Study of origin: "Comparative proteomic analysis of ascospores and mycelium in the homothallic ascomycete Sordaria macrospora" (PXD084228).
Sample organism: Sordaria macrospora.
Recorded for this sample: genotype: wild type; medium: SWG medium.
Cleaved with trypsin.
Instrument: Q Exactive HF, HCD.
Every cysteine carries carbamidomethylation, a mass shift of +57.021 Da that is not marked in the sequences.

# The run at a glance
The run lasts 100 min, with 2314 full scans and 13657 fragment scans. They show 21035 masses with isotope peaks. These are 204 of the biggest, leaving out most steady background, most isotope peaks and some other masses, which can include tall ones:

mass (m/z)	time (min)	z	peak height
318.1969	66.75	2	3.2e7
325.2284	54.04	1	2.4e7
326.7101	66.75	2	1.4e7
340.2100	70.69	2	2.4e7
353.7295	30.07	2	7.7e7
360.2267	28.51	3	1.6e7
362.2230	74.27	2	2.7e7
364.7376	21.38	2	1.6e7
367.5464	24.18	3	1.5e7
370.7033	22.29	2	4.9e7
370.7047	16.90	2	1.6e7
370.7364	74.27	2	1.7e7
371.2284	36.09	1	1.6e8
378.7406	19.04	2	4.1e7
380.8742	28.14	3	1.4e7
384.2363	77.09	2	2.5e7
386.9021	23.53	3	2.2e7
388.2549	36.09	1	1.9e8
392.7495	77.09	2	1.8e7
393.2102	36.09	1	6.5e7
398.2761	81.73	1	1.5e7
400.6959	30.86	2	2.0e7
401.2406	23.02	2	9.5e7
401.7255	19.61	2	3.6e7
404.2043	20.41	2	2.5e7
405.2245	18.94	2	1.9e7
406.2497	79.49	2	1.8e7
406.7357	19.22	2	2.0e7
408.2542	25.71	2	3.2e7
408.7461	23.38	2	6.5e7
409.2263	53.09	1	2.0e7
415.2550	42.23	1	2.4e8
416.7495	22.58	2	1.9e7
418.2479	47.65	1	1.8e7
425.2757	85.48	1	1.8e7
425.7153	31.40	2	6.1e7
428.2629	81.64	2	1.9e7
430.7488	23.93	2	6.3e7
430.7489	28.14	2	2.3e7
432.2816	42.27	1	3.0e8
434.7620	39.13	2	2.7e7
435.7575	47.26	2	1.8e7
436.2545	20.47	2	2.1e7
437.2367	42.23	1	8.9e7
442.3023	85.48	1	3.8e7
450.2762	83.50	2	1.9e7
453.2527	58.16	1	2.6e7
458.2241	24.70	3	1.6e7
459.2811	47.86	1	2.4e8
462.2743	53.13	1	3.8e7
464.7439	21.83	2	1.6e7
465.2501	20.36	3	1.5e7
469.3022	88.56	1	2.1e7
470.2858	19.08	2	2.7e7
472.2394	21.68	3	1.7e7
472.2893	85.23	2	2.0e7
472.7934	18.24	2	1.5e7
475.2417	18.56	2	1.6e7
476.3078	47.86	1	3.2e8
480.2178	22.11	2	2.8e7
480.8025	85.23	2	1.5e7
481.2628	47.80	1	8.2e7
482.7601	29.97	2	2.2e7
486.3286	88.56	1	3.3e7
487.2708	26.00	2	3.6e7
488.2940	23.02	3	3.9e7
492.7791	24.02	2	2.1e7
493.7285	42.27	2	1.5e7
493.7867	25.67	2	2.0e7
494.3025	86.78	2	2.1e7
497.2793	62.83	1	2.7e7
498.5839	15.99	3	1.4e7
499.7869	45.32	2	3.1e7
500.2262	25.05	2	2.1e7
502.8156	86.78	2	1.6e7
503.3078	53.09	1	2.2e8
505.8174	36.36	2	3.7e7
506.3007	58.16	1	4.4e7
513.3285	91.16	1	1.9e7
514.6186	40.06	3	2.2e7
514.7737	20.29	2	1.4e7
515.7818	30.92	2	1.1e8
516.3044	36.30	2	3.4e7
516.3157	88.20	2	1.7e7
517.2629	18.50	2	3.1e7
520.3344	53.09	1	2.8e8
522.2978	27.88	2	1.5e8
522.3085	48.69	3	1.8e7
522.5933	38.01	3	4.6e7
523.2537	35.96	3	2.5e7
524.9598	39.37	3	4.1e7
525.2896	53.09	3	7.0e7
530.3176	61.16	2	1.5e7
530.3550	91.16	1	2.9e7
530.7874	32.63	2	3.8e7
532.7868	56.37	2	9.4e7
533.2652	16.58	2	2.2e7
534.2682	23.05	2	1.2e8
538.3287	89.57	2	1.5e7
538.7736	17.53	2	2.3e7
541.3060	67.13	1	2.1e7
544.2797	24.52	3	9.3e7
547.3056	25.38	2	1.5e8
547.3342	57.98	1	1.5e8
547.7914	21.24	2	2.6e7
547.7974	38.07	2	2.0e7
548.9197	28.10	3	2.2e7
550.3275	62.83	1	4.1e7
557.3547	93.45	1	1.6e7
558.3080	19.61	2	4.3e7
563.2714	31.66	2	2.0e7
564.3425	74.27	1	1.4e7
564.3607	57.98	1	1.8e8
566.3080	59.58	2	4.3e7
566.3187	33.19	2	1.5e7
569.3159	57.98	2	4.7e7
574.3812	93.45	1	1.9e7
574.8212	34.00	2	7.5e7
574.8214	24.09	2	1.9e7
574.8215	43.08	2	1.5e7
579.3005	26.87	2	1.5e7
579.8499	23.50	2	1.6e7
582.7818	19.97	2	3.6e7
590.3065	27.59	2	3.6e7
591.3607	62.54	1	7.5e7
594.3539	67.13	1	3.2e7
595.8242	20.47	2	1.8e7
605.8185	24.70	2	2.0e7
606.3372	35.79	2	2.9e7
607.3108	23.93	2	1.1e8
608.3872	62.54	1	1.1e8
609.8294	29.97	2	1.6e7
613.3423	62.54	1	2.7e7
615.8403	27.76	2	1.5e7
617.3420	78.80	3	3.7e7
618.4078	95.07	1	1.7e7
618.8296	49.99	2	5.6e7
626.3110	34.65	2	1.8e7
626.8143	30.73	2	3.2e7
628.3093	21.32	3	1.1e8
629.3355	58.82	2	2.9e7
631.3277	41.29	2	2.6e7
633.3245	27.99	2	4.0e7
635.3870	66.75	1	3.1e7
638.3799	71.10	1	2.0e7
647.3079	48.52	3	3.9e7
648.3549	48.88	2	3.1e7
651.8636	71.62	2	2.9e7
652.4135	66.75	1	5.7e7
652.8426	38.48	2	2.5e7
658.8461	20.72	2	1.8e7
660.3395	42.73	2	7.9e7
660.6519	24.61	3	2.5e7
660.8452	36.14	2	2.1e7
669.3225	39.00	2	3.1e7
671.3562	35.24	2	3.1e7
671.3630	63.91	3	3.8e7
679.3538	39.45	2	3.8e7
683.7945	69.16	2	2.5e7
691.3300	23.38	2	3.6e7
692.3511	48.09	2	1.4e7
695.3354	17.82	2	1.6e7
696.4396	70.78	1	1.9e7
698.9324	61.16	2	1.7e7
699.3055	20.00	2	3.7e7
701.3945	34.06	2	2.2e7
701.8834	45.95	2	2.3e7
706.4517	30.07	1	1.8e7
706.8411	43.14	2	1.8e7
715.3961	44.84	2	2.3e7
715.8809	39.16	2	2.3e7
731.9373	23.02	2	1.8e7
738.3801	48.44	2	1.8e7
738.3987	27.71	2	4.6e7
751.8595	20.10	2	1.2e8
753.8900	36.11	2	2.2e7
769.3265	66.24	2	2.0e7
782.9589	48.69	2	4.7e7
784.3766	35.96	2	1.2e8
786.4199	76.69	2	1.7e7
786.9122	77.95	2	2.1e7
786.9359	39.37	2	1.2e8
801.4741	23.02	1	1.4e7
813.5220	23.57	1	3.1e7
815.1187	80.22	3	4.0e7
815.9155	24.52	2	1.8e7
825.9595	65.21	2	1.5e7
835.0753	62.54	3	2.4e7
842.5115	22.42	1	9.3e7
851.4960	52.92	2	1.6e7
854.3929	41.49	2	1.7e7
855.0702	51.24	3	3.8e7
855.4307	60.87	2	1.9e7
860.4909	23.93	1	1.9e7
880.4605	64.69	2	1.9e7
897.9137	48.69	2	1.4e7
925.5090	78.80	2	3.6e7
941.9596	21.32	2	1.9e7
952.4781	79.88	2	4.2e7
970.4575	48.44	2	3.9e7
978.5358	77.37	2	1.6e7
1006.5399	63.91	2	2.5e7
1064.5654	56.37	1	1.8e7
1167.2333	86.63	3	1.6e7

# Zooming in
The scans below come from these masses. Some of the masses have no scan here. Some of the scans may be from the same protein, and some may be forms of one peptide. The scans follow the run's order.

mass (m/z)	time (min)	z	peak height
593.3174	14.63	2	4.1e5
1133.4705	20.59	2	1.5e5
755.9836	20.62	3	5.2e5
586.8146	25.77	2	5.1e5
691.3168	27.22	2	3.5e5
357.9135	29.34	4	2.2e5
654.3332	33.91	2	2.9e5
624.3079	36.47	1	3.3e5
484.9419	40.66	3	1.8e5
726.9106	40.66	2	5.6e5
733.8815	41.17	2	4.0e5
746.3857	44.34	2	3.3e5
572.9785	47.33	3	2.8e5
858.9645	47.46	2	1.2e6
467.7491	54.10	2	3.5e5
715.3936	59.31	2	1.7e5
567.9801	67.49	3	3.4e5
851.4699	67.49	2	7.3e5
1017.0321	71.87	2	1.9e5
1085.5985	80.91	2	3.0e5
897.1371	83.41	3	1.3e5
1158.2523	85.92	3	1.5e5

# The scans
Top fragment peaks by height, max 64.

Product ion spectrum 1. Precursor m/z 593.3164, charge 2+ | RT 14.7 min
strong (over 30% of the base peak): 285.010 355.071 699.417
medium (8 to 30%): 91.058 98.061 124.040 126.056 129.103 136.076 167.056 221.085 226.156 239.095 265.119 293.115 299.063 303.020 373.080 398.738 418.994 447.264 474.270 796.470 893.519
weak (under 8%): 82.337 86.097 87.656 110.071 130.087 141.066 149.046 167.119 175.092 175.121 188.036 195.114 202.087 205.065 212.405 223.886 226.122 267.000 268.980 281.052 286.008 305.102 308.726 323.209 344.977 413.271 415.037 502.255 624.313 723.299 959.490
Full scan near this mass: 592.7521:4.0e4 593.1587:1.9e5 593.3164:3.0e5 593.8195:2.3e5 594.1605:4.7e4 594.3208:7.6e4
Peptide: YEPPPKPTTR - almost certain
Protein: 26S proteasome regulatory subunit 4 homolog (SMACR_03926, A0A8S8ZW13)
Fragment matches: immonium Y 136.076, y1 175.121, a2 265.119, b2 293.115, int(PPK) 323.209, y7 2+ 398.738, y8 2+ 447.264, y4 474.270, y6 699.417, y7 796.470, y8 893.519

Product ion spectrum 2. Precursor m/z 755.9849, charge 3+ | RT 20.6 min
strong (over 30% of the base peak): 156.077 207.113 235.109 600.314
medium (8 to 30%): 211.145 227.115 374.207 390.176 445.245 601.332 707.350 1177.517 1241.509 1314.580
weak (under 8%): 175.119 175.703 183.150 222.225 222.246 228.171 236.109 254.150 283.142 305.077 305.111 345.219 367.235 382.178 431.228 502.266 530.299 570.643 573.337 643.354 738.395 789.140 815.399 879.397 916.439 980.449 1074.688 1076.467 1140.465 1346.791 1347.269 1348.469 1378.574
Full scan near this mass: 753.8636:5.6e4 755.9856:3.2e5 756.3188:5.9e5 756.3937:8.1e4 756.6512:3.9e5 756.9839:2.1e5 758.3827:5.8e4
Peptide: AYFSCTSAHTCTGDGSAM(+15.99)VAR - almost certain
Protein: Succinate dehydrogenase [ubiquinone] flavoprotein subunit, mitochondrial (SMACR_01605, A0A8S9A099)
Fragment matches: y1 175.119, a2 207.113, b2 235.109, y3 345.219, b3 382.178, y7-CH4SO 643.354, y7 707.350, y9-CH4SO 815.399, y9 879.397, y10 980.449, y11 1140.465, y12-CH4SO 1177.517, y12 1241.509, y13-CH4SO 1314.580, y13 1378.574

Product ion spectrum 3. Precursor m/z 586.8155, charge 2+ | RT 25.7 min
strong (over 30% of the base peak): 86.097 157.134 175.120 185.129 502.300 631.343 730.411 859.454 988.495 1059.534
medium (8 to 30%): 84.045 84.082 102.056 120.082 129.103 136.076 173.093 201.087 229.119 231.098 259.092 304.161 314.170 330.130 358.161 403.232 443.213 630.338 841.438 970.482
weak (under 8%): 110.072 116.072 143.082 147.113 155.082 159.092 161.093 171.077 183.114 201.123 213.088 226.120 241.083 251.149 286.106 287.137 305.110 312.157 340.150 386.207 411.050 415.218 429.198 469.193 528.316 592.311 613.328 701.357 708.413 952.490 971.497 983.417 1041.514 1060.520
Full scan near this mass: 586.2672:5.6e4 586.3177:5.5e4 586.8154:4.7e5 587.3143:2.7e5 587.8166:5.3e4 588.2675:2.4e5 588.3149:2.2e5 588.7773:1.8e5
Peptide: LAEEVEVVER - almost certain
Protein: Branched-chain-amino-acid aminotransferase (SMACR_05595, A0A8S8ZEV9)
Fragment matches: immonium E-H2O 84.045, immonium L/I 86.097, immonium E 102.056, a2 157.134, int(AE-CO) 173.093, y1 175.120, b2 185.129, int(AE) 201.087, int(EV-CO) 201.123, int(EV) 229.119, int(EE-CO) 231.098, int(EE-H2O) 241.083, int(EE) 259.092, y2-NH3 287.137, y2 304.161, b3 314.170, int(AEE) 330.130, int(EEV-H2O) 340.150, int(EEV) 358.161, y3-NH3 386.207, y3 403.232, a4 415.218, int(AEEV) 429.198, b4 443.213, y4 502.300, y5-H2O 613.328, y5 631.343, y6 730.411, y7-H2O 841.438, y7 859.454, y8-H2O 970.482, y8 988.495, y9-H2O 1041.514, y9 1059.534

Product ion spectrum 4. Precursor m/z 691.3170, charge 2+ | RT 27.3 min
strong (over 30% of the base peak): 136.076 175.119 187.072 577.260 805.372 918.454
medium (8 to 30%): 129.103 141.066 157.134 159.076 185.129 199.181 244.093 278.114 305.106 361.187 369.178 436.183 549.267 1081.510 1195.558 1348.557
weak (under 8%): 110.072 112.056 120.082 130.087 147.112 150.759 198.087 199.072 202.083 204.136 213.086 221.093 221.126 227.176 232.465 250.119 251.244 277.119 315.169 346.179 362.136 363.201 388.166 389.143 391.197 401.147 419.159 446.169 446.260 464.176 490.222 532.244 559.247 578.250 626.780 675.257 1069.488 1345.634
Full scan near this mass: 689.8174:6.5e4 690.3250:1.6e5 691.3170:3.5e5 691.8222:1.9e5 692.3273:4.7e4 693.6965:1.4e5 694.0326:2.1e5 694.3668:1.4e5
Peptide: GEGGYLLN(+0.98)SEGER - highly likely
Protein: Succinate dehydrogenase [ubiquinone] flavoprotein subunit, mitochondrial (SMACR_01605, A0A8S9A099)
Fragment matches: immonium Y 136.076, a2 159.076, y1 175.119, b2 187.072, int(LL-CO) 199.181, int(GY) 221.093, int(LL) 227.176, b3 244.093, int(GGY) 278.114, y3 361.187, int(GGYL) 391.197, a5 436.183, b5-H2O 446.169, b5 464.176, y4 490.222, a6 549.267, b6-H2O 559.247, b6 577.260, y6-NH3 675.257, b8 805.372, y8 918.454, y9 1081.510, y11 1195.558

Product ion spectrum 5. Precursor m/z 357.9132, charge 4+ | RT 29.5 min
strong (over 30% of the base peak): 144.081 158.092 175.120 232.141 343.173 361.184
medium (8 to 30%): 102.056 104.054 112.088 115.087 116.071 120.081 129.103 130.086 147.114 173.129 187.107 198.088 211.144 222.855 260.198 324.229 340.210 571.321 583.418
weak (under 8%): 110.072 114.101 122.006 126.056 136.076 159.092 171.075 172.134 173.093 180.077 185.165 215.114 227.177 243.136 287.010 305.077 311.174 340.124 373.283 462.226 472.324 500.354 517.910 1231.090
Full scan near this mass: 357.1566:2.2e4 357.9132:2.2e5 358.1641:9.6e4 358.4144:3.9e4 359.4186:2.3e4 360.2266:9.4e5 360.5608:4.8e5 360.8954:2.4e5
Peptide: unidentified

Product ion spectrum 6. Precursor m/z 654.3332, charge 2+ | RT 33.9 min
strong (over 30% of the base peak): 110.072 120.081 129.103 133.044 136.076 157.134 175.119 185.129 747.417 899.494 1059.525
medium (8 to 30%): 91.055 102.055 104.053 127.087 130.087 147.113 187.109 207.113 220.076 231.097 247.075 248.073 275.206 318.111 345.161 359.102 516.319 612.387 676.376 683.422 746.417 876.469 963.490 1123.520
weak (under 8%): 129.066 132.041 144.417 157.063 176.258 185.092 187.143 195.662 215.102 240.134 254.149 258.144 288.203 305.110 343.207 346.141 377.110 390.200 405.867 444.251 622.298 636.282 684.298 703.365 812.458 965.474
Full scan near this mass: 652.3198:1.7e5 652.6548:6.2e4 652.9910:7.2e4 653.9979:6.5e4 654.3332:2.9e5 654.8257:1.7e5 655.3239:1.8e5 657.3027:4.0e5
Peptide: AICSEAGLM(+15.99)ALR - highly likely
Protein: 26S proteasome regulatory subunit 4 homolog (SMACR_03926, A0A8S8ZW13)
Fragment matches: immonium E 102.055, immonium M 104.053, immonium C(cam) 133.044, a2 157.134, y1 175.119, b2 185.129, y2 288.203, b3 345.161, int(CSE-H2O) 359.102, int(CSE) 377.110, y6-CH4SO 612.387, y6 676.376, y7-CH4SO 683.422, y7 747.417, y8-CH4SO 812.458, y8 876.469, y9-CH4SO 899.494, y9 963.490, y10-CH4SO 1059.525, y10 1123.520

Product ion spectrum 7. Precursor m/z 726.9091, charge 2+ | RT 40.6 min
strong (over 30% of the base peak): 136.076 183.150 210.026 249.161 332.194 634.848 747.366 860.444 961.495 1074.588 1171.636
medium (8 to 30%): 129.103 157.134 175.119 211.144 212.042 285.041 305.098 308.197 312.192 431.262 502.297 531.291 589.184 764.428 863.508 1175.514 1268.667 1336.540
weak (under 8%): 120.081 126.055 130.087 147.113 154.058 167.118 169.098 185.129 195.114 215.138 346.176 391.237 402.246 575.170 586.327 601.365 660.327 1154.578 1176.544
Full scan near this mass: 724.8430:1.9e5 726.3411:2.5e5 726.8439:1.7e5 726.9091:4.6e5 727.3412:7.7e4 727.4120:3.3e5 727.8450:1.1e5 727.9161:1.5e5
Peptide: IAPPITISEEQVR - almost certain
Protein: 2,2-dialkylglycine decarboxylase (SMACR_07315, A0A8S8ZDS0)
Fragment matches: a2 157.134, b2-H2O 167.118, int(AP) 169.098, y1 175.119, int(PI-CO) 183.150, b2 185.129, int(PP) 195.114, int(PI) 211.144, int(IT) 215.138, int(PPI) 308.197, int(PIT) 312.192, y3 402.246, y4 531.291, y10 2+ 586.327, y11 2+ 634.848, y5 660.327, y6 747.366, y7 860.444, y8 961.495, y9 1074.588, y10 1171.636, y11 1268.667

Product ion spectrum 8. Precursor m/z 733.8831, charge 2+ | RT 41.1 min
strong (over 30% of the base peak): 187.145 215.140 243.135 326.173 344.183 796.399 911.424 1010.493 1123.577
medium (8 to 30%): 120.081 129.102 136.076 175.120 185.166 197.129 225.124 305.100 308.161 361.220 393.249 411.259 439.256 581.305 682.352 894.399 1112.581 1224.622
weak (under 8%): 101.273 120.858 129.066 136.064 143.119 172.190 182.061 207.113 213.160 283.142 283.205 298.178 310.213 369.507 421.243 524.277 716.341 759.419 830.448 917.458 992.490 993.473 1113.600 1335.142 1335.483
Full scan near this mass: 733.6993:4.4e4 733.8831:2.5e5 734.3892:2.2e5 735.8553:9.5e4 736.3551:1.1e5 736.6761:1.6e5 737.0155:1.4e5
Peptide: ELTLVDNTGYSVR - almost certain
Protein: Replication protein A subunit (SMACR_03113, A0A8S9A2D6)
Fragment matches: immonium Y 136.076, y1 175.120, int(LV-CO) 185.166, int(LV) 213.160, a2 215.140, b2-H2O 225.124, b2 243.135, b3-H2O 326.173, b3 344.183, y3 361.220, b4-H2O 439.256, y5 581.305, y6 682.352, y7 796.399, y8-NH3 894.399, y8 911.424, y9-H2O 992.490, y9-NH3 993.473, y9 1010.493, y10 1123.577, y11 1224.622

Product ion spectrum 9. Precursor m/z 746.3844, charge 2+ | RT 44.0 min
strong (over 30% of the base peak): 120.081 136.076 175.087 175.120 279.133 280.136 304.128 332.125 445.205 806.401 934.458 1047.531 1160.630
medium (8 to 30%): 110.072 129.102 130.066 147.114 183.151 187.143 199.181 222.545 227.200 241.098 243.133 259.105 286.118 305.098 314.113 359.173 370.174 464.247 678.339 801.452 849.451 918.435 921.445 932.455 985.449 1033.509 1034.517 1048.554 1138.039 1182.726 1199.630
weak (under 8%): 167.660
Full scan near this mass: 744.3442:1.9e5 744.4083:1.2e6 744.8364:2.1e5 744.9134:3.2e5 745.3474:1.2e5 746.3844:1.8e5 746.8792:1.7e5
Peptide: no peptide assigned

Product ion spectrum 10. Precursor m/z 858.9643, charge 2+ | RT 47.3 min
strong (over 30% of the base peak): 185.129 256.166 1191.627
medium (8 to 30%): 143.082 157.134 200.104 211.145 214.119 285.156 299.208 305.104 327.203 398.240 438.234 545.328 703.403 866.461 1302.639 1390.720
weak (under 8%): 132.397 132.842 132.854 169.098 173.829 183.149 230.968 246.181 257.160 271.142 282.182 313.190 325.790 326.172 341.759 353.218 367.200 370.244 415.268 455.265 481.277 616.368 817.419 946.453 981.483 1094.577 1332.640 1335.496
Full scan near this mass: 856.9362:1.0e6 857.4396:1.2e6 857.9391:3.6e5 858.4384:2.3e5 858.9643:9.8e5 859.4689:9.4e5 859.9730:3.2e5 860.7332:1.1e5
Peptide: LAAAAQPLDYSAGLEVK - almost certain
Protein: Eukaryotic translation initiation factor 3 subunit L (SMACR_00095, A0A8S8ZTP2)
Fragment matches: int(AA) 143.082, a2 157.134, int(PL-CO) 183.149, b2 185.129, int(AQ) 200.104, int(PL) 211.145, int(AAA) 214.119, y2 246.181, b3 256.166, int(AAQ) 271.142, int(AAAA) 285.156, a4 299.208, int(PLD) 326.172, b4 327.203, a5 370.244, b5 398.240, y5 545.328, y6 616.368, y7 703.403, y8 866.461, y9 981.483, y10 1094.577, y11 1191.627, y13 1390.720

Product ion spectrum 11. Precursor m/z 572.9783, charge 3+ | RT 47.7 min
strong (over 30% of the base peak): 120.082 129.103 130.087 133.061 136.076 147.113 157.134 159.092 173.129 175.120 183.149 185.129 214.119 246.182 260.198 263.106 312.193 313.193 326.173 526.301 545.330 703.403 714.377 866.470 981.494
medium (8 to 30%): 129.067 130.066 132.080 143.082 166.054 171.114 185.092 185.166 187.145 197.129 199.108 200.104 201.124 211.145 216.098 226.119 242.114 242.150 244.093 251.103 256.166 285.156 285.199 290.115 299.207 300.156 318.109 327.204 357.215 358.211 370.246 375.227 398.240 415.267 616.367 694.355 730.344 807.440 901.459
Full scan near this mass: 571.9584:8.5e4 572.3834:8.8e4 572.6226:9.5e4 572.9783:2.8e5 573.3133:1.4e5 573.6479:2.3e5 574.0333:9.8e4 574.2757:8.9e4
Same neutral mass as scan 10, in a different charge state and at about the same time. The peaks in common include that scan's b4, b5, y2, y5, y6, y7, y8 and y9.
Peptide: LAAAAQPLDYSAGLEVK - almost certain
Protein: Eukaryotic translation initiation factor 3 subunit L (SMACR_00095, A0A8S8ZTP2)
Fragment matches: y1-H2O 129.103, y1-NH3 130.087, immonium Y 136.076, y1 147.113, a2 157.134, b2 185.129, int(AAA) 214.119, int(SAG) 216.098, int(AGL) 242.150, y2 246.182, b3 256.166, int(AAAA) 285.156, a4 299.207, int(GLE) 300.156, int(PLD) 326.173, b4 327.204, y3-H2O 357.215, a5 370.246, y3 375.227, b5 398.240, b6 526.301, y5 545.330, y6 616.367, y7 703.403, y8 866.470, y9 981.494

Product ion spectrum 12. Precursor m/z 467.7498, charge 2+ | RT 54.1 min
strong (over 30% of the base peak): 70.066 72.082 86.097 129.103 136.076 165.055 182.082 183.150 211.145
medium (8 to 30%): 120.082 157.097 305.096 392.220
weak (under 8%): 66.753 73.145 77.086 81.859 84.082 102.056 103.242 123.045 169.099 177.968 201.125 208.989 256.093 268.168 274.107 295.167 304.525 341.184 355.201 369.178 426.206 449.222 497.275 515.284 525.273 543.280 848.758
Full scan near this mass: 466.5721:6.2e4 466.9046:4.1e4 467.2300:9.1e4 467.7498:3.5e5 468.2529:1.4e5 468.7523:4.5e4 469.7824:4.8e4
Peptide: GVEGSLPLY - highly likely
Protein: 2,2-dialkylglycine decarboxylase (SMACR_07315, A0A8S8ZDS0)
Fragment matches: immonium P 70.066, immonium V 72.082, immonium L/I 86.097, immonium E 102.056, a2 129.103, immonium Y 136.076, b2 157.097, y1 182.082, int(LP-CO) 183.150, int(SL) 201.125, int(LP) 211.145, int(EGS-H2O) 256.093, int(EGS) 274.107, y2 295.167, int(GSLP) 355.201, y3 392.220, a6 515.284, b6-H2O 525.273, b6 543.280

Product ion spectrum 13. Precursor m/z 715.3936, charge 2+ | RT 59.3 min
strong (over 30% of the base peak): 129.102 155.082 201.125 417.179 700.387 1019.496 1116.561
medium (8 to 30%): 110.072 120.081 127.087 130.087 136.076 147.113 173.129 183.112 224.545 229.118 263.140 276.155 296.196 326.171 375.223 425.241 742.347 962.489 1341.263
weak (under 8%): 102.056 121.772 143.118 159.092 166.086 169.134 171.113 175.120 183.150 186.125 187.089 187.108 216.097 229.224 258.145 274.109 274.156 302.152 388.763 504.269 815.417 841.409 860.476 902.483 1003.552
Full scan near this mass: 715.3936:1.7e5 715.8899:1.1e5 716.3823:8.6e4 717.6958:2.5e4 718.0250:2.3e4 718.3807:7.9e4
Peptide: ISLPGFDPVEVEK - highly likely
Protein: Branched-chain-amino-acid aminotransferase (SMACR_05595, A0A8S8ZEV9)
Fragment matches: immonium E 102.056, immonium F 120.081, int(PG-CO) 127.087, y1-H2O 129.102, y1-NH3 130.087, y1 147.113, int(PG) 155.082, a2 173.129, b2-H2O 183.112, b2 201.125, int(VE) 229.118, y2-H2O 258.145, y2 276.155, b3-H2O 296.196, int(PGF) 302.152, int(PVE) 326.171, y3 375.223, int(PGFD) 417.179, int(PVEV) 425.241, y4 504.269, y6 700.387, y7 815.417, y8 962.489, y9 1019.496, y10 1116.561

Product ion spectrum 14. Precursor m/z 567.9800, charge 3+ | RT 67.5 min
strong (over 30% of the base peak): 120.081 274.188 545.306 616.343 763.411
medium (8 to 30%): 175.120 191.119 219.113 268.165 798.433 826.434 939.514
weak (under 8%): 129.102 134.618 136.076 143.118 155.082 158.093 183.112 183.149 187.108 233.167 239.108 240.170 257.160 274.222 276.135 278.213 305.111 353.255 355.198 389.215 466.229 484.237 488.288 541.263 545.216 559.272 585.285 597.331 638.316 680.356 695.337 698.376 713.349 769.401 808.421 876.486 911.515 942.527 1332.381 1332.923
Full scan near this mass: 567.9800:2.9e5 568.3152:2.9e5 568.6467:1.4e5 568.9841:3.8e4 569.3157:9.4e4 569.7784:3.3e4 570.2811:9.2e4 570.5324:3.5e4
Peptide: LPGISETAGIFAGVDVR - almost certain
Protein: Succinate dehydrogenase [ubiquinone] flavoprotein subunit, mitochondrial (SMACR_01605, A0A8S9A099)
Fragment matches: immonium F 120.081, int(PG) 155.082, y1-NH3 158.093, y1 175.120, a2 183.149, int(FA-CO) 191.119, int(FA) 219.113, a3 240.170, y2-NH3 257.160, b3 268.165, y2 274.188, int(FAG) 276.135, int(PGIS) 355.198, y3 389.215, y4 488.288, y5 545.306, int(PGISET) 585.285, b6 597.331, y6 616.343, b7-H2O 680.356, b7 698.376, y7 763.411, b8 769.401, a9 798.433, b9-H2O 808.421, b9 826.434, y8 876.486, b10 939.514

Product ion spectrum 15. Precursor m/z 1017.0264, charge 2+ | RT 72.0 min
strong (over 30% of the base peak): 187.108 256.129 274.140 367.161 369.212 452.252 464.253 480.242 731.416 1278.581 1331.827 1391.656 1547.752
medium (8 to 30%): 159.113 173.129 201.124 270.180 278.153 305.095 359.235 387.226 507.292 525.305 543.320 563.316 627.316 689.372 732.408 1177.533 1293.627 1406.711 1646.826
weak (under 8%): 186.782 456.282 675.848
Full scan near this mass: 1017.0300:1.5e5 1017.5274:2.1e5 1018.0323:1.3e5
Peptide: SVSIVGVLTDDTDPAVSVMK - almost certain
Protein: 26S proteasome regulatory subunit 4 homolog (SMACR_03926, A0A8S8ZW13)
Fragment matches: a2 159.113, int(SI-CO) 173.129, b2 187.108, int(SI) 201.124, b3-H2O 256.129, int(IVG) 270.180, b3 274.140, y2 278.153, b4-H2O 369.212, b4 387.226, y4 464.253, b6-H2O 525.305, b6 543.320, y5 563.316, y7 731.416, y11 1177.533, y12 1278.581, y13 1391.656, y15 1547.752, y16 1646.826

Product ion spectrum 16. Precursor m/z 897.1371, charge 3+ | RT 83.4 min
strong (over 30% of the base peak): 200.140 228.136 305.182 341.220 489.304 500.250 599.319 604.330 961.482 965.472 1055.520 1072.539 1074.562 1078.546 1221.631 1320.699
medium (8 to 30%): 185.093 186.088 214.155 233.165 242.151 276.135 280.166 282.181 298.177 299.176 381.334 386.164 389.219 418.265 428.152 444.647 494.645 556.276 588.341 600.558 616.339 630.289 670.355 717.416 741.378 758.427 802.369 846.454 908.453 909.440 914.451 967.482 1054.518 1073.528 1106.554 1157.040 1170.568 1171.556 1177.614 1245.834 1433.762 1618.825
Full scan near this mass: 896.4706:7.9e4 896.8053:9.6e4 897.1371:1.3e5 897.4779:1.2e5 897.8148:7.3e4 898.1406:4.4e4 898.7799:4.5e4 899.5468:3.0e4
Peptide: QLFQVAAENAPSIVFIDEIDAIGTK - highly likely
Protein: 26S proteasome regulatory subunit 4 homolog (SMACR_03926, A0A8S8ZW13)
Fragment matches: int(PS) 185.093, int(NA) 186.088, int(QV-CO) 200.140, a2 214.155, int(QV) 228.136, b2 242.151, int(FQ) 276.135, int(PSI-H2O) 280.166, int(PSI) 298.177, y3 305.182, int(AAEN) 386.164, b3 389.219, y4 418.265, y5 489.304, b4-NH3 500.250, b5-NH3 599.319, y6 604.330, b5 616.339, b6-NH3 670.355, y7 717.416, b7 758.427, y8 846.454, y9 961.482, b10-H2O 1054.518, b10-NH3 1055.520, b10 1072.539, y10 1074.562, y21-NH3 2+ 1078.546, y11 1221.631, y12 1320.699, y13 1433.762

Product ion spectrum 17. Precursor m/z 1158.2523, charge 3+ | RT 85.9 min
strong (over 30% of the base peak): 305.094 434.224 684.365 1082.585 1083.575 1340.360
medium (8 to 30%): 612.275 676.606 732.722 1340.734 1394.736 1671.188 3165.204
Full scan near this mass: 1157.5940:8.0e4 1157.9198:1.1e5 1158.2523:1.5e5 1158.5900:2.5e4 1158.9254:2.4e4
Peptide: WTDGGLLEGELVNVSDLDYALQGDLIHISEAK via the M+2 peak - about even; or WTDGGLLEGELVN(+0.98)VSDLDYALQGDLIHISEAK via the M+1 peak - less likely
Protein: Eukaryotic translation initiation factor 3 subunit L (SMACR_00095, A0A8S8ZTP2), if the peptide is right
Fragment matches (top candidate): y4 434.224, b6-H2O 612.275, y6 684.365, y10 1082.585

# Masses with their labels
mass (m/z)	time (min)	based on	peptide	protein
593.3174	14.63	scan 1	YEPPPKPTTR	26S proteasome regulatory subunit 4 homolog (A0A8S8ZW13)
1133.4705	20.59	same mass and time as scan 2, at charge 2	AYFSCTSAHTCTGDGSAM(+15.99)VAR	Succinate dehydrogenase [ubiquinone] flavoprotein subunit, mitochondrial (A0A8S9A099)
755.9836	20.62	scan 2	AYFSCTSAHTCTGDGSAM(+15.99)VAR	Succinate dehydrogenase [ubiquinone] flavoprotein subunit, mitochondrial (A0A8S9A099)
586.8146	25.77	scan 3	LAEEVEVVER	Branched-chain-amino-acid aminotransferase (A0A8S8ZEV9)
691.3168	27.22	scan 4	GEGGYLLN(+0.98)SEGER	Succinate dehydrogenase [ubiquinone] flavoprotein subunit, mitochondrial (A0A8S9A099)
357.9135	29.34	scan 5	unknown	-
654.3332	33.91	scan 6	AICSEAGLM(+15.99)ALR	26S proteasome regulatory subunit 4 homolog (A0A8S8ZW13)
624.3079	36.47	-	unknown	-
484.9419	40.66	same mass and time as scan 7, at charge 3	IAPPITISEEQVR	2,2-dialkylglycine decarboxylase (A0A8S8ZDS0)
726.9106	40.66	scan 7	IAPPITISEEQVR	2,2-dialkylglycine decarboxylase (A0A8S8ZDS0)
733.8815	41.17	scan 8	ELTLVDNTGYSVR	Replication protein A subunit (A0A8S9A2D6)
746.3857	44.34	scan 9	unknown	-
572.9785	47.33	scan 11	LAAAAQPLDYSAGLEVK	Eukaryotic translation initiation factor 3 subunit L (A0A8S8ZTP2)
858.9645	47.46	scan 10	LAAAAQPLDYSAGLEVK	Eukaryotic translation initiation factor 3 subunit L (A0A8S8ZTP2)
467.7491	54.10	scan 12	GVEGSLPLY	2,2-dialkylglycine decarboxylase (A0A8S8ZDS0)
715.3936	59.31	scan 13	ISLPGFDPVEVEK	Branched-chain-amino-acid aminotransferase (A0A8S8ZEV9)
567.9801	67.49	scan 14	LPGISETAGIFAGVDVR	Succinate dehydrogenase [ubiquinone] flavoprotein subunit, mitochondrial (A0A8S9A099)
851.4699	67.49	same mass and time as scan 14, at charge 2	LPGISETAGIFAGVDVR	Succinate dehydrogenase [ubiquinone] flavoprotein subunit, mitochondrial (A0A8S9A099)
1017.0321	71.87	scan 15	SVSIVGVLTDDTDPAVSVMK	26S proteasome regulatory subunit 4 homolog (A0A8S8ZW13)
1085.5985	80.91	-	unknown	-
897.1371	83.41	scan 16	QLFQVAAENAPSIVFIDEIDAIGTK	26S proteasome regulatory subunit 4 homolog (A0A8S8ZW13)
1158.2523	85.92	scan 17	WTDGGLLEGELVNVSDLDYALQGDLIHISEAK via the M+2 peak (only a guess)	Eukaryotic translation initiation factor 3 subunit L (A0A8S8ZTP2), if the peptide is right

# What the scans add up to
- Scans 1, 6, 15 and 16: 4 peptides of 26S proteasome regulatory subunit 4 homolog (SMACR_03926, A0A8S8ZW13). These scans cover residues 27-36, 175-194, 288-312 and 416-427 of its 459 residues.
- Scans 2, 4 and 14: 3 peptides of Succinate dehydrogenase [ubiquinone] flavoprotein subunit, mitochondrial (SMACR_01605, A0A8S9A099). These scans cover residues 263-283, 314-326 and 381-397 of its 649 residues.
- Scans 3 and 13: 2 peptides of Branched-chain-amino-acid aminotransferase (SMACR_05595, A0A8S8ZEV9). These scans cover residues 145-157 and 322-331 of its 431 residues.
- Scans 7 and 12: 2 peptides of 2,2-dialkylglycine decarboxylase (SMACR_07315, A0A8S8ZDS0). These scans cover residues 496-508 and 520-528 of its 528 residues.